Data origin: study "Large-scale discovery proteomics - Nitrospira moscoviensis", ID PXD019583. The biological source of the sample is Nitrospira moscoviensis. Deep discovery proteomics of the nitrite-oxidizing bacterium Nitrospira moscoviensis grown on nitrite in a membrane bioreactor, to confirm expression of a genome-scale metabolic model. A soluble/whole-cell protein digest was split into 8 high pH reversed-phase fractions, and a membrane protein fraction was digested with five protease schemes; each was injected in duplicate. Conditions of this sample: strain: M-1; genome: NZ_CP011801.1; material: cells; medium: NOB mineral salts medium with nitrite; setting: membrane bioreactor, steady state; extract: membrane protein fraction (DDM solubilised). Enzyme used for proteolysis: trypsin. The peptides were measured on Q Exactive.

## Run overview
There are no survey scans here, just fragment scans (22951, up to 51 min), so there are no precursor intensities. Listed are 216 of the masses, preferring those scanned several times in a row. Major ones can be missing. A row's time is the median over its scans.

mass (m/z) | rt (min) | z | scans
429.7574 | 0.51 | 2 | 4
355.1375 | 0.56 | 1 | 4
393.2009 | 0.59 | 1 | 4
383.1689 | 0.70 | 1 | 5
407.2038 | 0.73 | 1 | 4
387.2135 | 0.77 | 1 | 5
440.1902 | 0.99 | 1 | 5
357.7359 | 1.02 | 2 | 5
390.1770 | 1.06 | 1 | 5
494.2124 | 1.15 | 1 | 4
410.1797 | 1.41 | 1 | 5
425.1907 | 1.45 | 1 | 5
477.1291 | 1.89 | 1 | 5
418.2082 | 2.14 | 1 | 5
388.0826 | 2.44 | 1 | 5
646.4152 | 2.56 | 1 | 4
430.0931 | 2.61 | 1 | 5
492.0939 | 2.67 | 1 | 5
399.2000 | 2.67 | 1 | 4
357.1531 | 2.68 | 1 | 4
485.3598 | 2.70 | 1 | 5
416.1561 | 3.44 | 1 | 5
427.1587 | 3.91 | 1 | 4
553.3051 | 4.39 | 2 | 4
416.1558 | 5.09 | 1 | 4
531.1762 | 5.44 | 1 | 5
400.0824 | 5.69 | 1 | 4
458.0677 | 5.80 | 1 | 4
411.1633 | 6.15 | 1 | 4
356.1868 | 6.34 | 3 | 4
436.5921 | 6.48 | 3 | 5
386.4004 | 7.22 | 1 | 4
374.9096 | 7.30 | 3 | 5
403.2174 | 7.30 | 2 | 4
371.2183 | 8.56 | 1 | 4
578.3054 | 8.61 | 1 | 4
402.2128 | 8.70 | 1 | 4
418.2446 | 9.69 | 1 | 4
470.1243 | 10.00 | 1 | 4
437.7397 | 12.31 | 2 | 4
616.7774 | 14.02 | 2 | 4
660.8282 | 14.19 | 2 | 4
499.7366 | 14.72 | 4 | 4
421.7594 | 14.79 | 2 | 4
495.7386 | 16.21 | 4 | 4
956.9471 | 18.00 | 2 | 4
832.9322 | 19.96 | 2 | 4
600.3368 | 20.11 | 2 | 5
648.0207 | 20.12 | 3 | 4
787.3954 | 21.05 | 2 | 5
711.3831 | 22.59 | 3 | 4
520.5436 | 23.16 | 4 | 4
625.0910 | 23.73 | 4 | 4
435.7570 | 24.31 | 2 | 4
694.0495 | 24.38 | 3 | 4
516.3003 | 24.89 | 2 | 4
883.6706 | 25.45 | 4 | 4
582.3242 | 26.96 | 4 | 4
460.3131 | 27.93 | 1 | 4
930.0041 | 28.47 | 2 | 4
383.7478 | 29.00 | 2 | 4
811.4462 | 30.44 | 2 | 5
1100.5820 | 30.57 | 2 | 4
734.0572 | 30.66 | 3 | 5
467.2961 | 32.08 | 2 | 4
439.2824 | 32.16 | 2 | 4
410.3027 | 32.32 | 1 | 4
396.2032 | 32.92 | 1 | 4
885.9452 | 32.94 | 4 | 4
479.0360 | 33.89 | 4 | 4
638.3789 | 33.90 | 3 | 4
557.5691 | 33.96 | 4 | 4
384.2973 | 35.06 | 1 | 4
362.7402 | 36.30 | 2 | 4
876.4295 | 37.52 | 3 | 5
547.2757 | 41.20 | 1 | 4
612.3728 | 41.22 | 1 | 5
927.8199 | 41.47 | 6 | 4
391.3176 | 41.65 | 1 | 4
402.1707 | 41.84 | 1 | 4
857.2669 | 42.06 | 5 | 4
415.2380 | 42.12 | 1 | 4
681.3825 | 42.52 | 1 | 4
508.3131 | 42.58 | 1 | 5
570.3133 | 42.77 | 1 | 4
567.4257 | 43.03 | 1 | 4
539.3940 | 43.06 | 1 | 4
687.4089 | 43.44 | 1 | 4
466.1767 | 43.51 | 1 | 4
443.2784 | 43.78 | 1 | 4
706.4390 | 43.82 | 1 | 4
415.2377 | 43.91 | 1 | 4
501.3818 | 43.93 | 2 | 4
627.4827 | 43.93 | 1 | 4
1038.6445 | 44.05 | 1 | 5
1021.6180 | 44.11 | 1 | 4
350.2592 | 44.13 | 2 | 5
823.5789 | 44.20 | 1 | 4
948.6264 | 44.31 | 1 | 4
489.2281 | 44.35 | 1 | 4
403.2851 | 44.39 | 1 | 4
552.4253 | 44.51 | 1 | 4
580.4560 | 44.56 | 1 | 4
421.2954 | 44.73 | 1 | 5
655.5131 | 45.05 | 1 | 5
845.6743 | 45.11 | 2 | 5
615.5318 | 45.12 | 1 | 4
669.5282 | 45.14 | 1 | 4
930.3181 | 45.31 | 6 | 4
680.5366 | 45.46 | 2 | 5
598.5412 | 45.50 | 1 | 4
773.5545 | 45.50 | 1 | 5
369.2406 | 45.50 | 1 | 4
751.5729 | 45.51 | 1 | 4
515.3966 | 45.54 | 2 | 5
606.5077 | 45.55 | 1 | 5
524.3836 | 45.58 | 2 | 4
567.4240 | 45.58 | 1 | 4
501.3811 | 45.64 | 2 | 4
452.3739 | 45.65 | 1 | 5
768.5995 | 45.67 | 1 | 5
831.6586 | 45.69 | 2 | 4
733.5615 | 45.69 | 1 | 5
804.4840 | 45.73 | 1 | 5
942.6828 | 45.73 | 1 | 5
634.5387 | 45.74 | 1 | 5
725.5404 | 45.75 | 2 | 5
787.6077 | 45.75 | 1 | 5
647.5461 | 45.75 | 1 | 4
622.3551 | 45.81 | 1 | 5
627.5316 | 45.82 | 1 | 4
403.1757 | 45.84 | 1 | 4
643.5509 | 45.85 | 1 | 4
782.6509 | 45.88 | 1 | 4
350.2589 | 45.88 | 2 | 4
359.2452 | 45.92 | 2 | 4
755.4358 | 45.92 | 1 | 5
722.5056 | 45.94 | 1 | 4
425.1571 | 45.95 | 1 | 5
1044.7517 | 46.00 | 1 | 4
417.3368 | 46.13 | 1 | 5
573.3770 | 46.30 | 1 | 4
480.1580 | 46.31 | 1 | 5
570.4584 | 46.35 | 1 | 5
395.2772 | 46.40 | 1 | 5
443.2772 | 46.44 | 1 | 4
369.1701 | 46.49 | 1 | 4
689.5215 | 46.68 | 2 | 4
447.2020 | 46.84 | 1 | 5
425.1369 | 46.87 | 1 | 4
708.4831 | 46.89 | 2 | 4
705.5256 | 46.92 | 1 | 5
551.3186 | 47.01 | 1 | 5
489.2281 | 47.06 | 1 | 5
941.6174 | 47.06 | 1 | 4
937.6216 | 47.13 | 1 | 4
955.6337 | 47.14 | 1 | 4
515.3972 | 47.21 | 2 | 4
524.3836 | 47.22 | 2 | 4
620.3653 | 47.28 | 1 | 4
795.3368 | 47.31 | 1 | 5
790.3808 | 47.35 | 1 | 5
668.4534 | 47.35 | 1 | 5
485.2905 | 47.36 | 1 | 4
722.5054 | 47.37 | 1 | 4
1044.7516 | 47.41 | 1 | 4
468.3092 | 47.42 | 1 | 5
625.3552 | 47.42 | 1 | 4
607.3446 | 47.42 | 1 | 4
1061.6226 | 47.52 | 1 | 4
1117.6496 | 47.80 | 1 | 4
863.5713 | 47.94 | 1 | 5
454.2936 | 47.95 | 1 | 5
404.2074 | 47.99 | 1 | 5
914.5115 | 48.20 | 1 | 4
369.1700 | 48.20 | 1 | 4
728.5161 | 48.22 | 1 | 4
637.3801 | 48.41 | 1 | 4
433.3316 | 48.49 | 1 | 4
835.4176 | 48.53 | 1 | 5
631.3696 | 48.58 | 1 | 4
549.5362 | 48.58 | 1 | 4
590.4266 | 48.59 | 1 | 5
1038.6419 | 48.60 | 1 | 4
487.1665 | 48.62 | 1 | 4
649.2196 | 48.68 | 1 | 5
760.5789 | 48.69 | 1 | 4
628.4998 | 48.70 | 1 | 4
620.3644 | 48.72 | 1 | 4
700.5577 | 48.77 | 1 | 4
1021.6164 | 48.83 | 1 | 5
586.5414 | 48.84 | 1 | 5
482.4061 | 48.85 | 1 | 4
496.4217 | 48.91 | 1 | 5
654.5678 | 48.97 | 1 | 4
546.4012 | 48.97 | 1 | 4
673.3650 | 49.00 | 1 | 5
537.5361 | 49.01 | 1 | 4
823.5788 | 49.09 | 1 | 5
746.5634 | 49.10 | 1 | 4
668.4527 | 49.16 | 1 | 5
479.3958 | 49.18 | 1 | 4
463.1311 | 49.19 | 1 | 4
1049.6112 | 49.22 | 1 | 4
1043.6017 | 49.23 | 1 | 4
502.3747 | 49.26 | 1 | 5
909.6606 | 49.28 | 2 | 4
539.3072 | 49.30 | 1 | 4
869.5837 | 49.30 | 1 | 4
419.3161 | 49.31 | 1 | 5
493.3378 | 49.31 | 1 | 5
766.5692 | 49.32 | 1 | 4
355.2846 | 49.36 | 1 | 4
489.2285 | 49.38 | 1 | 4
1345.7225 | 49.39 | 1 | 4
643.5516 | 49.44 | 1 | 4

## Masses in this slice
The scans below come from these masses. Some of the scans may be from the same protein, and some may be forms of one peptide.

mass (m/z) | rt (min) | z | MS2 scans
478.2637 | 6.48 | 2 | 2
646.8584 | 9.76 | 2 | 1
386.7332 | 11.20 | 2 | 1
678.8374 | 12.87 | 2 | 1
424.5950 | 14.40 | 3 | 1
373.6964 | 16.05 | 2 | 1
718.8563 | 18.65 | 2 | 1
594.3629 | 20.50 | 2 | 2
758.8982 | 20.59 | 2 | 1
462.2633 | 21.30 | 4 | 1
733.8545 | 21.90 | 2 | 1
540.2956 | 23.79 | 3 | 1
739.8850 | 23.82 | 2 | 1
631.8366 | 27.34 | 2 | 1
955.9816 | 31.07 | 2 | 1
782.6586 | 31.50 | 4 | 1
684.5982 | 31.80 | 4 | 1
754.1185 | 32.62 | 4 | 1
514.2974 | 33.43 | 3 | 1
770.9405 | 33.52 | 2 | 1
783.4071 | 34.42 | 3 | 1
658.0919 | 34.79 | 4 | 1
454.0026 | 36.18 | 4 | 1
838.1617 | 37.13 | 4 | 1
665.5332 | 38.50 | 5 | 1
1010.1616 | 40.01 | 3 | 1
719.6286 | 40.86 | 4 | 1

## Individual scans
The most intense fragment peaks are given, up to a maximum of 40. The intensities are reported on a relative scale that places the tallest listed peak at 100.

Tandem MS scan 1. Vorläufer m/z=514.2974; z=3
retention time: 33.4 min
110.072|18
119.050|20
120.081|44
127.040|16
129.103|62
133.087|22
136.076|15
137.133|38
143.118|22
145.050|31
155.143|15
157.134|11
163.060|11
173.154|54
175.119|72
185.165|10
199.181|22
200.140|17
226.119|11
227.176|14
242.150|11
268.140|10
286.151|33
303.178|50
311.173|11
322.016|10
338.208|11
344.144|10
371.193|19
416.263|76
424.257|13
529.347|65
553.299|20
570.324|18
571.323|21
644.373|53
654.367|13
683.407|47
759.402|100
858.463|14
Ranked matches:
* AKLEQLVDDLIQR 98%
From: Chaperone protein DnaK (dnaK, A0A0K2GDF1)
Fragment assignments:
mz,ion
175.119,y1
199.181,int(LI-CO)
200.140,b2
227.176,int(LI)
242.150,int(QL)
286.151,y2-NH3
303.178,y2
344.144,int(DDL)
371.193,int(LEQ)
416.263,y3
424.257,b4-H2O
529.347,y4
553.299,b5-NH3
570.324,b5
644.373,y5
683.407,b6
759.402,y6
858.463,y7

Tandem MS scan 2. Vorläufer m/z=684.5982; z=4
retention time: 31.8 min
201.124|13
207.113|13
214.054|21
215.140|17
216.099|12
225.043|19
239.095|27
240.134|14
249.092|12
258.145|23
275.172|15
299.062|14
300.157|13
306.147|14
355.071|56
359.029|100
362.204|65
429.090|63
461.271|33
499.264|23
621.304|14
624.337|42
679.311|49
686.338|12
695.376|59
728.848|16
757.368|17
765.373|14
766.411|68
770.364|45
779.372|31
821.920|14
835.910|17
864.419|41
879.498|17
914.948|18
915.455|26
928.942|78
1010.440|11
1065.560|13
Ranked matches:
* GLRGDADTNRDGEVTLGELAAYVSQK 99%
From: Peptidase C14 caspase domain-containing protein (NITMOv2_3684, A0A0K2GGK9)
Fragment assignments:
mz,ion
201.124,int(VT)
215.140,int(TL)
216.099,int(TN)
258.145,y2-NH3
275.172,y2
300.157,int(LGE)
306.147,int(AAY)
362.204,y3
461.271,y4
499.264,b5
624.337,y5
679.311,b13++
695.376,y6
728.848,b14++
766.411,y7
770.364,b15-H2O++
779.372,b15++
835.910,b16++
864.419,b17++
879.498,y8
928.942,b18++
1065.560,y10

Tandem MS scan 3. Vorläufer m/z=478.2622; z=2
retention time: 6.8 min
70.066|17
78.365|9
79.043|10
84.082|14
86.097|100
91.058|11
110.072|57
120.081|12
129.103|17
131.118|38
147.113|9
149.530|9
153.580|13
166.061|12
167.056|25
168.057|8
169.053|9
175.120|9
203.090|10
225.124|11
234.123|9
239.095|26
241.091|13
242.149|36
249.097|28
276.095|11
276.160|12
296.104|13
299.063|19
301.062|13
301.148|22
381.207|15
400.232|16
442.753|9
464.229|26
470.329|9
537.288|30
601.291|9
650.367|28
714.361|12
Ranked matches:
* LQLHAM[Oxidation]AR 99%
From: Peptidase C14 caspase domain-containing protein (NITMOv2_3684, A0A0K2GGK9)
Fragment assignments:
mz,ion
86.097,immonium L/I
110.072,immonium H
175.120,y1
225.124,b2-NH3
242.149,b2
301.148,y5++
400.232,y4-CH4SO
464.229,y4
537.288,y5-CH4SO
601.291,y5
714.361,y6

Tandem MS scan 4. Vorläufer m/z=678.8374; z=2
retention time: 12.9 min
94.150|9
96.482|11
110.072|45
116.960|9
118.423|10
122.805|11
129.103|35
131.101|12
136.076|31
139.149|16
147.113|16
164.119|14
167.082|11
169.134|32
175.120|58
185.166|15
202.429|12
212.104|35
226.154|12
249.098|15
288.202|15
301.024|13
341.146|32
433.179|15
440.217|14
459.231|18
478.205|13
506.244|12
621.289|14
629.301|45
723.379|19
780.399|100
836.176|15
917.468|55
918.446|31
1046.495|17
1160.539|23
Ranked matches:
* VPNEHGSFNSLR 99%
From: CBM20 domain-containing protein (NITMOv2_3879, A0A0K2GH50)
Fragment assignments:
mz,ion
110.072,immonium H
169.134,a2
175.120,y1
212.104,int(PN)
288.202,y2
341.146,int(PNE)
440.217,b4
459.231,y8++
478.205,int(PNEH)
629.301,y11++
723.379,y6
780.399,y7
917.468,y8
1046.495,y9
1160.539,y10

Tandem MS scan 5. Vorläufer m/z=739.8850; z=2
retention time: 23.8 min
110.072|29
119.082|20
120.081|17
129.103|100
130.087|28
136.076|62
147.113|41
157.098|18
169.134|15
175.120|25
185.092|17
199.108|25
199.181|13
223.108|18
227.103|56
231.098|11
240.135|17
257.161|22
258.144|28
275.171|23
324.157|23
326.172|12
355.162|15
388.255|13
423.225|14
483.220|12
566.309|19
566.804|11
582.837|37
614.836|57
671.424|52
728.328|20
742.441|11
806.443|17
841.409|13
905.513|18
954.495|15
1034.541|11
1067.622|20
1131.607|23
Ranked matches:
* YSPPEVSAM[Oxidation]ILQK 99%
From: Chaperone protein DnaK (dnaK, A0A0K2GDF1)
Fragment assignments:
mz,ion
129.103,y1-H2O
130.087,y1-NH3
136.076,immonium Y
147.113,y1
223.108,a2
257.161,y2-H2O
258.144,y2-NH3
275.171,y2
324.157,int(PPE)
326.172,int(PEV)
388.255,y3
423.225,int(PPEV)
566.309,y10++
582.837,y11-CH4SO++
614.836,y11++
742.441,y7-CH4SO
806.443,y7
905.513,y8
1131.607,y10

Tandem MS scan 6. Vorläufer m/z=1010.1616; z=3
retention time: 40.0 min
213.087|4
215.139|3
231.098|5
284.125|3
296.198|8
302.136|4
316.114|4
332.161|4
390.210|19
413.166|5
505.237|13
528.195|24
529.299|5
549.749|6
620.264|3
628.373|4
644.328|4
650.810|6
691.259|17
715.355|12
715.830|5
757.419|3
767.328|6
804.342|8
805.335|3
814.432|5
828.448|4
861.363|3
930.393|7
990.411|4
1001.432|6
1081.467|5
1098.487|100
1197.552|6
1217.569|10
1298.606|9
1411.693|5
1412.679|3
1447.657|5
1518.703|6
Ranked matches:
* [Gln->pyro-Glu]-QTAEDYLGEKVTEAVITVPAYFDDSQR 90%
From: Chaperone protein DnaK (dnaK, A0A0K2GDF1)
Fragment assignments:
mz,ion
213.087,b2
215.139,int(IT)
231.098,int(TE)
284.125,b3
302.136,int(TAE)
316.114,int(AED)
332.161,int(PAY)
390.210,y3
413.166,b4
505.237,y4
528.195,b5
549.749,y9++
620.264,y5
650.810,b12-H2O++
691.259,b6
715.830,b13-NH3++
767.328,y6
804.342,b7
861.363,b8
930.393,y7
990.411,b9
1001.432,y8
1081.467,y9-NH3
1098.487,y9
1197.552,y10
1217.569,b11
1298.606,y11
1411.693,y12
1447.657,b13
1518.703,b14

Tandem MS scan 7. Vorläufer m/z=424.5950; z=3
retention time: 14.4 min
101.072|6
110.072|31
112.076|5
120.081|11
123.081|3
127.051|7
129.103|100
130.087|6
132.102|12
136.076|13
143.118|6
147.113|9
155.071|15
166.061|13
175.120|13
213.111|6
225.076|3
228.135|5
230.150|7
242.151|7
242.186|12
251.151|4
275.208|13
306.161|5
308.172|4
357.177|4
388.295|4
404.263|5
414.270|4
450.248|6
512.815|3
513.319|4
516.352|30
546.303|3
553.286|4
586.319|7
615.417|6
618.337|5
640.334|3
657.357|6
Ranked matches:
* TKIQDAVGALKK 99%
From: Chaperone protein DnaK (dnaK, A0A0K2GDF1)
Fragment assignments:
mz,ion
101.072,immonium Q
129.103,y1-H2O
130.087,y1-NH3
147.113,y1
228.135,int(AVG)
230.150,b2
242.151,int(GAL)
275.208,y2
357.177,int(IQD)
388.295,y3
512.815,y10-H2O++
513.319,y10-H2O++ 13C
516.352,y5
586.319,b5
615.417,y6
640.334,b6-NH3
657.357,b6

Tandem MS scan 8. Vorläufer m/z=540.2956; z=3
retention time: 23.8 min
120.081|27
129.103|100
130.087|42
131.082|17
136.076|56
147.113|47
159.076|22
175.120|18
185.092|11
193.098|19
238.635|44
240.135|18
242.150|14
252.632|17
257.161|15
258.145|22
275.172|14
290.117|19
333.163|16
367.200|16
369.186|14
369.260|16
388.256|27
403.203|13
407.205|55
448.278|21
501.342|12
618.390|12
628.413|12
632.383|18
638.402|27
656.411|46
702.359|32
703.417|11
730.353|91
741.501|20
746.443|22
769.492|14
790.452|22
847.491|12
Relative to scan 5, this peptide measures about 140.11 Da heavier. Shared peaks include scan 5's y1, y2 and y3.
Ranked matches:
* RYSPPEVSAMILQK 99%
From: Chaperone protein DnaK (dnaK, A0A0K2GDF1)
Fragment assignments:
mz,ion
129.103,y1-H2O
130.087,y1-NH3
131.082,int(SA-CO)
136.076,immonium Y
147.113,y1
159.076,int(SA)
185.092,int(SP)
242.150,int(LQ)
252.632,b4++
257.161,y2-H2O
258.145,y2-NH3
275.172,y2
290.117,int(SAM)
388.256,y3
403.203,int(SAMI)
407.205,b3
501.342,y4
632.383,y5
702.359,a6
703.417,y6
730.353,b6
790.452,y7
Likely also present: RVLLSSLTGAAVTTVK, charge 3, m/z 539.33; its peaks: b3 369.260, y4 448.278, b6 656.411, y8 746.443, b7 769.492, y9 847.491

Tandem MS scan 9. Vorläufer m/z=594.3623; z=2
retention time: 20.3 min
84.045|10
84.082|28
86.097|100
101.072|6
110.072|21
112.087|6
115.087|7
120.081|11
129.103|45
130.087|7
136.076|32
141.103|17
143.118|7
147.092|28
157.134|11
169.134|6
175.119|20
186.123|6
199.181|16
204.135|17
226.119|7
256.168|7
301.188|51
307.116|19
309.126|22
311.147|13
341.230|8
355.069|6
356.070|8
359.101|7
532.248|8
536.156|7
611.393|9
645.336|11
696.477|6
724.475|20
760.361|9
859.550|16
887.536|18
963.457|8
Ranked matches: not identified

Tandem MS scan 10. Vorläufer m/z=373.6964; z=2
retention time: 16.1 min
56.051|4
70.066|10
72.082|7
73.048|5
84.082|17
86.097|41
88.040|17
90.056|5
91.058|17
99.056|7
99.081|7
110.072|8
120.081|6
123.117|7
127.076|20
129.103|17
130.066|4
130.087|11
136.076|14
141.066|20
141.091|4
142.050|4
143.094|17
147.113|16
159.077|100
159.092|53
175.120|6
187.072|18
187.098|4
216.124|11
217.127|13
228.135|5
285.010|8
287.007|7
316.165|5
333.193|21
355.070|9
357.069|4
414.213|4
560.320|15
Ranked matches:
* DAGGLWK 90%
From: CBM20 domain-containing protein (NITMOv2_3879, A0A0K2GH50)
Fragment assignments:
mz,ion
84.082,immonium K-NH3
86.097,immonium L/I
88.040,a1
129.103,y1-H2O
130.087,y1-NH3
147.113,y1
159.077,a2
159.092,immonium W
187.072,b2
228.135,int(GGL)
316.165,y2-NH3
333.193,y2
414.213,int(GGLW)
560.320,y5

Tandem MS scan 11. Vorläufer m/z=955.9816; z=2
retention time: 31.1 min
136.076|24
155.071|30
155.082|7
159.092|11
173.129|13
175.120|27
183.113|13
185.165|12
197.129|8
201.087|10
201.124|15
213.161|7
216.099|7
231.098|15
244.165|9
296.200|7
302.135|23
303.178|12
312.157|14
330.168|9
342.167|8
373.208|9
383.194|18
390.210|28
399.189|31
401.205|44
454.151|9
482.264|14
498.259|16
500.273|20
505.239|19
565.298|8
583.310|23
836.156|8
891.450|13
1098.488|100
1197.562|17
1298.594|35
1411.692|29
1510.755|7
Against scan 6, this peptide measures about 1117.51 Da lighter. Shared peaks include that scan's y3, y4, y9, y10, y11 and y12.
Ranked matches:
* VTEAVITVPAYFDDSQR 99%
From: Chaperone protein DnaK (dnaK, A0A0K2GDF1)
Fragment assignments:
mz,ion
136.076,immonium Y
173.129,a2
175.120,y1
183.113,b2-H2O
185.165,int(VI-CO)
197.129,int(VP)
201.087,int(EA)
201.124,b2
213.161,int(VI)
216.099,int(SQ)
231.098,int(TE)
302.135,int(TEA)
303.178,y2
312.157,b3-H2O
330.168,b3
373.208,a4
383.194,b4-H2O
390.210,y3
401.205,b4
482.264,b5-H2O
500.273,b5
505.239,y4
1098.488,y9
1197.562,y10
1298.594,y11
1411.692,y12
1510.755,y13

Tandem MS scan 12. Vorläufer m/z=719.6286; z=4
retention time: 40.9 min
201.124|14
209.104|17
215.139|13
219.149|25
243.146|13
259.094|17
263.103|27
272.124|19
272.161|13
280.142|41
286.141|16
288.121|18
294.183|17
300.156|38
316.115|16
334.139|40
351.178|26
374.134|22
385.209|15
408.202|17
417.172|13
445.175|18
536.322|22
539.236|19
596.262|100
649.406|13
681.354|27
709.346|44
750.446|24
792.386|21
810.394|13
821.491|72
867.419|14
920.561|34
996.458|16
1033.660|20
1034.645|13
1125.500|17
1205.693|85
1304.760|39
Ranked matches:
* AAHAGMGITGEEFDALVGDLVATLNKFK 90%
From: Hemoglobin-like protein HbN (Modular protein) (Modular protein) (NITMOv2_4131, A0A0K2GHS1) (or a close relative)
Fragment assignments:
mz,ion
209.104,int(AH)
215.139,int(IT)
243.146,int(NK)
259.094,int(EE)
263.103,int(FD)
272.124,int(VGD)
272.161,int(GIT)
280.142,b3
286.141,int(GDL)
288.121,int(TGE)
294.183,y2
300.156,int(DAL)
316.115,int(GEE)
334.139,int(FDA)
351.178,b4
385.209,int(LVGD)
408.202,b5
536.322,y4
539.236,b6
596.262,b7
649.406,y5
681.354,a8
709.346,b8
750.446,y6
792.386,b9-H2O
810.394,b9
821.491,y7
867.419,b10
920.561,y8
996.458,b11
1125.500,b12
1205.693,y11
1304.760,y12

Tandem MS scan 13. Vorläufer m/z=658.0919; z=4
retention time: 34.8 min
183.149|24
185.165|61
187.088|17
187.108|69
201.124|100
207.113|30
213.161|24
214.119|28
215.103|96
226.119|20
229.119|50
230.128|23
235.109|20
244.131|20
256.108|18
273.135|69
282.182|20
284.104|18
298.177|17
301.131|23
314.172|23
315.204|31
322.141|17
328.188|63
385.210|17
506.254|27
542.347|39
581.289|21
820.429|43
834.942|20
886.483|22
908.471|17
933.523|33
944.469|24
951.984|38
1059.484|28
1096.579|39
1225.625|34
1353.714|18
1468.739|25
Ranked matches:
* VDLVNWSFSIDKEYLYDRAPAK 99%
From: Peptidase C14 caspase domain-containing protein (NITMOv2_3684, A0A0K2GGK9)
Fragment assignments:
mz,ion
185.165,int(LV-CO)
187.108,a2
201.124,y2-NH3
207.113,int(SF-CO)
213.161,int(LV)
214.119,int(VN)
215.103,b2
229.119,int(DL)
235.109,int(SF)
244.131,int(DK)
273.135,int(NW-CO)
298.177,y3-NH3
301.131,int(NW)
315.204,y3
322.141,int(SFS)
328.188,b3
542.347,y5
820.429,y7
834.942,y14++
908.471,y15++
933.523,y8
951.984,y16++
1096.579,y9
1225.625,y10
1353.714,y11
1468.739,y12

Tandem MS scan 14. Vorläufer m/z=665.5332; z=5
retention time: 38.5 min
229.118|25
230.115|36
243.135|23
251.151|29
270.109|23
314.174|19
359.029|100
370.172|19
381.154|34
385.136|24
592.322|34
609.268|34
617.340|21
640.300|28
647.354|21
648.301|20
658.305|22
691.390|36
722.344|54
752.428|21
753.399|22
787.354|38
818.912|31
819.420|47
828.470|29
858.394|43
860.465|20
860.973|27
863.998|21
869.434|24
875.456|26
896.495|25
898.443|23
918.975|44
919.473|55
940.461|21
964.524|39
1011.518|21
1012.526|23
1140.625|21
Ranked matches:
* ALEGTDAEAIESATQSLMAASHKLAEEMYKK 90%
From: Chaperone protein DnaK (dnaK, A0A0K2GDF1)
Fragment assignments:
mz,ion
230.115,int(AAS)
314.174,b3
640.300,b7-H2O
658.305,b7
753.399,y13++
787.354,b8
818.912,y14++
819.420,y14++ 13C
858.394,b9
875.456,y15++
898.443,y7
918.975,y16++
919.473,y16++ 13C
1011.518,y8
1012.526,y8 13C

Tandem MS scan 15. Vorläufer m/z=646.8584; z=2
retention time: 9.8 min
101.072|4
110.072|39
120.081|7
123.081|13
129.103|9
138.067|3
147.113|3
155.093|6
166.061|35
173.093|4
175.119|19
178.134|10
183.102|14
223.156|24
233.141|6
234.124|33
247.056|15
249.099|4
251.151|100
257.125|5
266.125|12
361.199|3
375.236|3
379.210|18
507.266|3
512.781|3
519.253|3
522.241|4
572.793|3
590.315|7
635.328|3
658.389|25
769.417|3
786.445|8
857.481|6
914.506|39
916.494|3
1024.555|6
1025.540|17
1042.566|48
Ranked matches: no confident match

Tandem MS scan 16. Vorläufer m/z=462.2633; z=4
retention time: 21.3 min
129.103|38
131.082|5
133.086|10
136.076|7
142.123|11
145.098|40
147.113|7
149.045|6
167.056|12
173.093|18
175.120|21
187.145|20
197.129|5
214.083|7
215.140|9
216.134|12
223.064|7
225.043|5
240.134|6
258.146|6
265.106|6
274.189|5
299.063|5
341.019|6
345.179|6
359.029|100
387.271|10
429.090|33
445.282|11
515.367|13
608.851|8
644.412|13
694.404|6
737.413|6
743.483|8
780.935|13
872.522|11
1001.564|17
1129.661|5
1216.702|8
Ranked matches:
* ITASSGLSKEEVEKLVR 99%
From: Chaperone protein DnaK (dnaK, A0A0K2GDF1)
Fragment assignments:
mz,ion
175.120,y1
187.145,a2
197.129,b2-H2O
215.140,b2
240.134,int(SGL-H2O)
258.146,int(SGL)
274.189,y2
345.179,int(SKE)
387.271,y3
515.367,y4
608.851,y10++
644.412,y5
737.413,y13++
743.483,y6
780.935,y14++
872.522,y7
1001.564,y8
1129.661,y9
1216.702,y10

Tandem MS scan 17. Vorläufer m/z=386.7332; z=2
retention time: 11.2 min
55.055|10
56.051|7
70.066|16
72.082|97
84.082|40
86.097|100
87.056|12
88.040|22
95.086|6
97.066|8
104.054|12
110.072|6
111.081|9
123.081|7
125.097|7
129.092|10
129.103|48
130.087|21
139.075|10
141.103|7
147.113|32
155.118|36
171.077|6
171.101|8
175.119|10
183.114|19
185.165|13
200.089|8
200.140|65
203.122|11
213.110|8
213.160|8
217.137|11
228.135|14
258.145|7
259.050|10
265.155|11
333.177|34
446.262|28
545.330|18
Ranked matches:
* VQVLADK 95%
From: TPM domain-containing protein (NITMOv2_4638, A0A0K2GJI0)
Fragment assignments:
mz,ion
72.082,immonium V
84.082,immonium K-NH3
86.097,immonium L/I
88.040,immonium D
129.103,y1-H2O
130.087,y1-NH3
147.113,y1
185.165,int(VL-CO)
200.140,a2
213.160,int(VL)
228.135,b2
333.177,y3
446.262,y4
545.330,y5

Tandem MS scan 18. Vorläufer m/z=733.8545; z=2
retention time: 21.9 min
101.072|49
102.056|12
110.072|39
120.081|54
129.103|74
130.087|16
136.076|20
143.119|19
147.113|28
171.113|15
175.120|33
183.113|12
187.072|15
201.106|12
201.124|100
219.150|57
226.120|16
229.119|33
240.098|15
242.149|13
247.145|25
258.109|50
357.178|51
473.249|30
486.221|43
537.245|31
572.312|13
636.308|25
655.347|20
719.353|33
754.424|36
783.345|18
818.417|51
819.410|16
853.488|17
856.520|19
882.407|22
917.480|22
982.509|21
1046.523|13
Ranked matches:
* DIQEVVM[Oxidation]VGGM[Oxidation]TR 99%
From: Chaperone protein DnaK (dnaK, A0A0K2GDF1)
Fragment assignments:
mz,ion
101.072,immonium Q
102.056,immonium E
175.120,y1
201.124,a2
229.119,b2
357.178,b3
473.249,y5-CH4SO
486.221,b4
537.245,y5
572.312,y6-CH4SO
636.308,y6
719.353,y7-CH4SO
783.345,y7
818.417,y8-CH4SO
882.407,y8

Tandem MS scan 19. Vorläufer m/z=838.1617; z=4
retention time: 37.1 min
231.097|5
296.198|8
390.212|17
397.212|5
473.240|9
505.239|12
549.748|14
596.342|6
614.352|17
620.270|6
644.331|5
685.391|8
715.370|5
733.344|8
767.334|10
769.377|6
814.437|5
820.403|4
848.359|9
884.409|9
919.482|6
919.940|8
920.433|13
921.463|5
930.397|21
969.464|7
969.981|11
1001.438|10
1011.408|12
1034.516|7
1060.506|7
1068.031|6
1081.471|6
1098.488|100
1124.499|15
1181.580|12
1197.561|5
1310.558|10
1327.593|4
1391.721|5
Ranked matches:
* M[Oxidation]RQTAEDYLGEKVTEAVITVPAYFDDSQR picked at isotope +1 99%
From: Chaperone protein DnaK (dnaK, A0A0K2GDF1)
Fragment assignments:
mz,ion
231.097,int(TE)
390.212,y3
505.239,y4
549.748,y9++
620.270,y5
733.344,b6
767.334,y6
769.377,b13++
848.359,b7
884.409,b15++
919.940,b16++
930.397,y7
969.464,b17++
1001.438,y8
1011.408,b8
1060.506,b9-CH4SO
1068.031,b19-NH3++
1081.471,y9-NH3
1098.488,y9
1124.499,b9
1197.561,y10
1310.558,b11

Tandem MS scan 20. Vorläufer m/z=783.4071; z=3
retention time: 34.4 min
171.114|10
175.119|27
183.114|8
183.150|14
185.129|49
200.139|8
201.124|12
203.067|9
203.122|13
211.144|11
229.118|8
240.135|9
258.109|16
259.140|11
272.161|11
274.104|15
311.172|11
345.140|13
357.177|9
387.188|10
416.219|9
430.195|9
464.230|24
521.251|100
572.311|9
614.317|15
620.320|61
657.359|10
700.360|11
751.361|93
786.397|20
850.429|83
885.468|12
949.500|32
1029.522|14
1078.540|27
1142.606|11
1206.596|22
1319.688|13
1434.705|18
Ranked matches:
* ALSDAGVTAKDIQEVVMVGGMTR 99%
From: Chaperone protein DnaK (dnaK, A0A0K2GDF1)
Fragment assignments:
mz,ion
175.119,y1
183.114,int(LS-H2O)
185.129,b2
200.139,int(AK)
201.124,int(LS)
203.067,int(SD)
229.118,int(DI)
258.109,int(QE)
259.140,y2-NH3
272.161,b3
274.104,int(SDA)
357.177,int(DIQ)
387.188,b4
464.230,y4
521.251,y5
614.317,b7
620.320,y6
700.360,b14++
751.361,y7
786.397,b9
850.429,y8
949.500,y9
1029.522,b11
1078.540,y10
1142.606,b12
1206.596,y11
1319.688,y12
1434.705,y13

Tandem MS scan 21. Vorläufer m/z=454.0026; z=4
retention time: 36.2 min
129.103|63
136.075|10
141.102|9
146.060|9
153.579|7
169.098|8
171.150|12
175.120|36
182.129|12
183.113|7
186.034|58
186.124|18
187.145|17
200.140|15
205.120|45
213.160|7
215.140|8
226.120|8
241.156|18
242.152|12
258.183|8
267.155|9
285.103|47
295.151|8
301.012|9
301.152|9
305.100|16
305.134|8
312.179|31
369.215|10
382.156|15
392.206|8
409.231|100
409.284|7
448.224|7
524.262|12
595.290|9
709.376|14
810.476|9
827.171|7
Ranked matches:
* [Formyl]-VIQVVKDFFGKDPHR 85%
From: Chaperone protein DnaK (dnaK, A0A0K2GDF1)
Fragment assignments:
mz,ion
175.120,y1
186.124,int(GK)
205.120,y3++
213.160,a2
241.156,b2
242.152,int(IQ)
295.151,y2-NH3
301.152,int(GKD)
312.179,y2
369.215,b3
392.206,y3-NH3
409.231,y3
448.224,int(FGKD)
524.262,y4
709.376,y6
810.476,b7

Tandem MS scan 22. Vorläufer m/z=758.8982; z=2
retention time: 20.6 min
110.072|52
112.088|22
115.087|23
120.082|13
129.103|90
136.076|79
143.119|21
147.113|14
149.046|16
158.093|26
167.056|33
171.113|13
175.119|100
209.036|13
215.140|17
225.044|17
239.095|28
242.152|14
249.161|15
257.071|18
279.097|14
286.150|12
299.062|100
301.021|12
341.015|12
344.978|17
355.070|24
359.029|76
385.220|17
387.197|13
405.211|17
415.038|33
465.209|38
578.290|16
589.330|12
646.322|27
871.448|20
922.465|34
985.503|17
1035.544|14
Ranked matches:
* [Gln->pyro-Glu]-QVRDIYINQTGAR 90%
From: Hemoglobin-like protein HbN (Modular protein) (Modular protein) (NITMOv2_4131, A0A0K2GHS1) (or a close relative)
Fragment assignments:
mz,ion
112.088,immonium R-NH3
136.076,immonium Y
158.093,y1-NH3
175.119,y1
286.150,y3-NH3
387.197,y4-NH3
465.209,b4-NH3
578.290,b5-NH3
646.322,y6
871.448,b7
922.465,y8
985.503,b8
1035.544,y9

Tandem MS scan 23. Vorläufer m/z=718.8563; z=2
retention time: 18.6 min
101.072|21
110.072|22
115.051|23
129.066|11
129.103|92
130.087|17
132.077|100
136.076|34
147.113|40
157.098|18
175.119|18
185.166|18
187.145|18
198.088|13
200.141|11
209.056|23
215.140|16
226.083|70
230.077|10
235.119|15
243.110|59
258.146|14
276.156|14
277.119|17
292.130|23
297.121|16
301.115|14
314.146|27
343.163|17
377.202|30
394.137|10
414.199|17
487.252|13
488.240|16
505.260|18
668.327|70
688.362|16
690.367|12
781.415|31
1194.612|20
Ranked matches:
* NQADNLIYQTEK 99%
From: Chaperone protein DnaK (dnaK, A0A0K2GDF1)
Fragment assignments:
mz,ion
101.072,immonium Q
129.103,y1-H2O
130.087,y1-NH3
136.076,immonium Y
147.113,y1
226.083,b2-NH3
230.077,int(DN)
243.110,b2
258.146,y2-H2O
276.156,y2
292.130,int(YQ)
297.121,b3-NH3
301.115,int(ADN)
314.146,b3
343.163,int(DNL)
377.202,y3
414.199,int(ADNL)
487.252,y4-H2O
488.240,y4-NH3
505.260,y4
668.327,y5
781.415,y6
1194.612,y10

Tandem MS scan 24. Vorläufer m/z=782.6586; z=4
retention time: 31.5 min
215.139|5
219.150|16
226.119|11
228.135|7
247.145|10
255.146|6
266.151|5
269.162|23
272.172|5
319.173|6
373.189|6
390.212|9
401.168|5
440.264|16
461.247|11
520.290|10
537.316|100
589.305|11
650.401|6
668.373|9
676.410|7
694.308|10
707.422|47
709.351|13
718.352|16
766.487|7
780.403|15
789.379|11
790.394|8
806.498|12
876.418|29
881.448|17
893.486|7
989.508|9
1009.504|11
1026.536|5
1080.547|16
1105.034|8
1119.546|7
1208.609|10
Ranked matches:
* VFQGEREM[Oxidation]ANDNKLLGQFDLVGIPPAPR 90%
From: Chaperone protein DnaK (dnaK, A0A0K2GDF1)
Fragment assignments:
mz,ion
219.150,a2
247.145,b2
255.146,y2-NH3
266.151,int(PPA)
269.162,y5++
272.172,y2
440.264,y4
520.290,y5-NH3
537.316,y5
650.401,y6
707.422,y7
806.498,y8
1105.034,b19++

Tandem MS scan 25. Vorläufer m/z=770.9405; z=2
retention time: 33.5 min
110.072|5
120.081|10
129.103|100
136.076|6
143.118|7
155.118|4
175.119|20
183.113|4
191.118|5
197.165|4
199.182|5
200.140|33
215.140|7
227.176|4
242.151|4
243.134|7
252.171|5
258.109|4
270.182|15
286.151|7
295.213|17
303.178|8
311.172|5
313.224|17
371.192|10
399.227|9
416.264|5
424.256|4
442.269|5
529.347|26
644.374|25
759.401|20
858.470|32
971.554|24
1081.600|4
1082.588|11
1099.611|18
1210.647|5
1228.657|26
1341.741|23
Same neutral mass as scan 1, in a different charge state and at about the same time. Recurring here: that scan's b2, y1, y2, y3, y4, y5, y6 and y7.
Ranked matches:
* AKLEQLVDDLIQR 99%
From: Chaperone protein DnaK (dnaK, A0A0K2GDF1)
Fragment assignments:
mz,ion
175.119,y1
183.113,b2-NH3
199.182,int(LI-CO)
200.140,b2
215.140,int(LE-CO)
227.176,int(LI)
242.151,int(QL)
243.134,int(LE)
258.109,int(EQ)
286.151,y2-NH3
295.213,b3-H2O
303.178,y2
313.224,b3
371.192,int(LEQ)
416.264,y3
424.256,b4-H2O
442.269,b4
529.347,y4
644.374,y5
759.401,y6
858.470,y7
971.554,y8
1081.600,y9-H2O
1082.588,y9-NH3
1099.611,y9
1210.647,y10-H2O
1228.657,y10
1341.741,y11

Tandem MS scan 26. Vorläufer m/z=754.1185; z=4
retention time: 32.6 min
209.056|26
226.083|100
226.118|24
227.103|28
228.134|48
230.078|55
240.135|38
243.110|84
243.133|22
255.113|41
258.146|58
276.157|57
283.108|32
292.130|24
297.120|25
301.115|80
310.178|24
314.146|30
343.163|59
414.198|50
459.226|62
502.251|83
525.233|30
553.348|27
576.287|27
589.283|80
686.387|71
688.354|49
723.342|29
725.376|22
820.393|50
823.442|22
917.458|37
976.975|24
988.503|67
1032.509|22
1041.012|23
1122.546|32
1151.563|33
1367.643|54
Ranked matches:
* NQADNLIYQTEKNISEYGDKVSPEEK picked at isotope +1 85%
* NQADN[Deamidated]LIYQTEKNISEYGDKVSPEEK 5%
Deamidation and a 13C precursor both add about 1 Da.
From: Chaperone protein DnaK (dnaK, A0A0K2GDF1)
Fragment assignments (top candidate):
mz,ion
226.083,b2-NH3
227.103,int(PE)
228.134,int(NL)
230.078,int(DN)
243.110,b2
258.146,y2-H2O
276.157,y2
292.130,int(YQ)
297.120,b3-NH3
301.115,int(ADN)
314.146,b3
343.163,int(DNL)
414.198,int(ADNL)
502.251,y4
576.287,y10++
589.283,y5
688.354,y6
917.458,y16-H2O++
976.975,y17++
988.503,y9
1032.509,y18-NH3++
1041.012,y18++
1122.546,y19++
1151.563,y10
1367.643,y12

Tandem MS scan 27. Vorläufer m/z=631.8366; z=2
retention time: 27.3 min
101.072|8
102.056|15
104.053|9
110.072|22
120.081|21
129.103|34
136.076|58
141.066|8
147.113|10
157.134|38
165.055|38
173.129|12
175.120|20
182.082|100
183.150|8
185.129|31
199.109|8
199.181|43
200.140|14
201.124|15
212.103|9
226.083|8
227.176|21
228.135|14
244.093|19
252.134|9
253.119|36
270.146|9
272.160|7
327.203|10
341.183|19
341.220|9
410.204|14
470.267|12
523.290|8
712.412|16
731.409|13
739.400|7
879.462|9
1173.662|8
Ranked matches:
* IINEPTAASLAY 99%
From: Chaperone protein DnaK (dnaK, A0A0K2GDF1)
Fragment assignments:
mz,ion
102.056,immonium E
136.076,immonium Y
182.082,y1
199.181,a2
227.176,b2
252.134,int(PTA-H2O)
253.119,y2
270.146,int(PTA)
272.160,int(ASL)
341.183,int(PTAA)
341.220,b3
470.267,b4
739.400,b7
879.462,b9-H2O

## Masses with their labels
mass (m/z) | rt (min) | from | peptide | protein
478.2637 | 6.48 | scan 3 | LQLHAM[Oxidation]AR | Peptidase C14 caspase domain-containing protein (A0A0K2GGK9)
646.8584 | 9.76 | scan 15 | not assigned | -
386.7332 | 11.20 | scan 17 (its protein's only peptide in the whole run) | VQVLADK | TPM domain-containing protein (A0A0K2GJI0) (rests on one peptide)
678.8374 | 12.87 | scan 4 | VPNEHGSFNSLR | CBM20 domain-containing protein (A0A0K2GH50)
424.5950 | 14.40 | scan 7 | TKIQDAVGALKK | dnaK
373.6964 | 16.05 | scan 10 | DAGGLWK | CBM20 domain-containing protein (A0A0K2GH50)
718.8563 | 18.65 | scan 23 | NQADNLIYQTEK | dnaK
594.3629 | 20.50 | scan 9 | not assigned | -
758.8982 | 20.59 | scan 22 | [Gln->pyro-Glu]-QVRDIYINQTGAR | Hemoglobin-like protein HbN (Modular protein) (Modular protein) (A0A0K2GHS1) (or a close relative)
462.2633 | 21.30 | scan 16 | ITASSGLSKEEVEKLVR | dnaK
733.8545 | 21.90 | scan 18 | DIQEVVM[Oxidation]VGGM[Oxidation]TR | dnaK
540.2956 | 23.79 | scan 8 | RYSPPEVSAMILQK | dnaK
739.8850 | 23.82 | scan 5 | YSPPEVSAM[Oxidation]ILQK | dnaK
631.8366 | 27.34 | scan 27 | IINEPTAASLAY | dnaK
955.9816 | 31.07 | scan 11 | VTEAVITVPAYFDDSQR | dnaK
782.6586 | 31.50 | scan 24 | VFQGEREM[Oxidation]ANDNKLLGQFDLVGIPPAPR | dnaK
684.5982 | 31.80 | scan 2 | GLRGDADTNRDGEVTLGELAAYVSQK | Peptidase C14 caspase domain-containing protein (A0A0K2GGK9)
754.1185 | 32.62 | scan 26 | NQADNLIYQTEKNISEYGDKVSPEEK picked at isotope +1 | dnaK
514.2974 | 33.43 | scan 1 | AKLEQLVDDLIQR | dnaK
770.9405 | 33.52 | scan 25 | AKLEQLVDDLIQR | dnaK
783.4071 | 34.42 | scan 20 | ALSDAGVTAKDIQEVVMVGGMTR | dnaK
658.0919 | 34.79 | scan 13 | VDLVNWSFSIDKEYLYDRAPAK | Peptidase C14 caspase domain-containing protein (A0A0K2GGK9)
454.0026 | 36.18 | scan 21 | [Formyl]-VIQVVKDFFGKDPHR | dnaK
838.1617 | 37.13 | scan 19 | M[Oxidation]RQTAEDYLGEKVTEAVITVPAYFDDSQR picked at isotope +1 | dnaK
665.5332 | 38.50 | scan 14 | ALEGTDAEAIESATQSLMAASHKLAEEMYKK | dnaK
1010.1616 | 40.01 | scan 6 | [Gln->pyro-Glu]-QTAEDYLGEKVTEAVITVPAYFDDSQR | dnaK
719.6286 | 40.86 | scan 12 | AAHAGMGITGEEFDALVGDLVATLNKFK | Hemoglobin-like protein HbN (Modular protein) (Modular protein) (A0A0K2GHS1) (or a close relative)

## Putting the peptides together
- Scans 1, 5, 6, 7, 8, 11, 14, 16, 18, 19, 20, 21, 23, 24, 25, 26 and 27: 16 peptides of Chaperone protein DnaK (dnaK, A0A0K2GDF1). These scans cover residues 109-151, 168-179, 298-310, 318-340, 344-358, 435-462, 496-512 and 532-600 of its 639 residues.
- Scans 2, 3 and 13: 3 peptides of Peptidase C14 caspase domain-containing protein (NITMOv2_3684, A0A0K2GGK9). These scans cover residues 114-143 and 561-586 of its 630 residues.
- Scans 4 and 10: 2 peptides of CBM20 domain-containing protein (NITMOv2_3879, A0A0K2GH50). These scans cover residues 47-53 and 84-95 of its 98 residues.
- Scans 12 and 22: 2 peptides of Hemoglobin-like protein HbN (Modular protein) (Modular protein) (NITMOv2_4131, A0A0K2GHS1). These scans cover residues 101-128 and 184-196 of its 306 residues.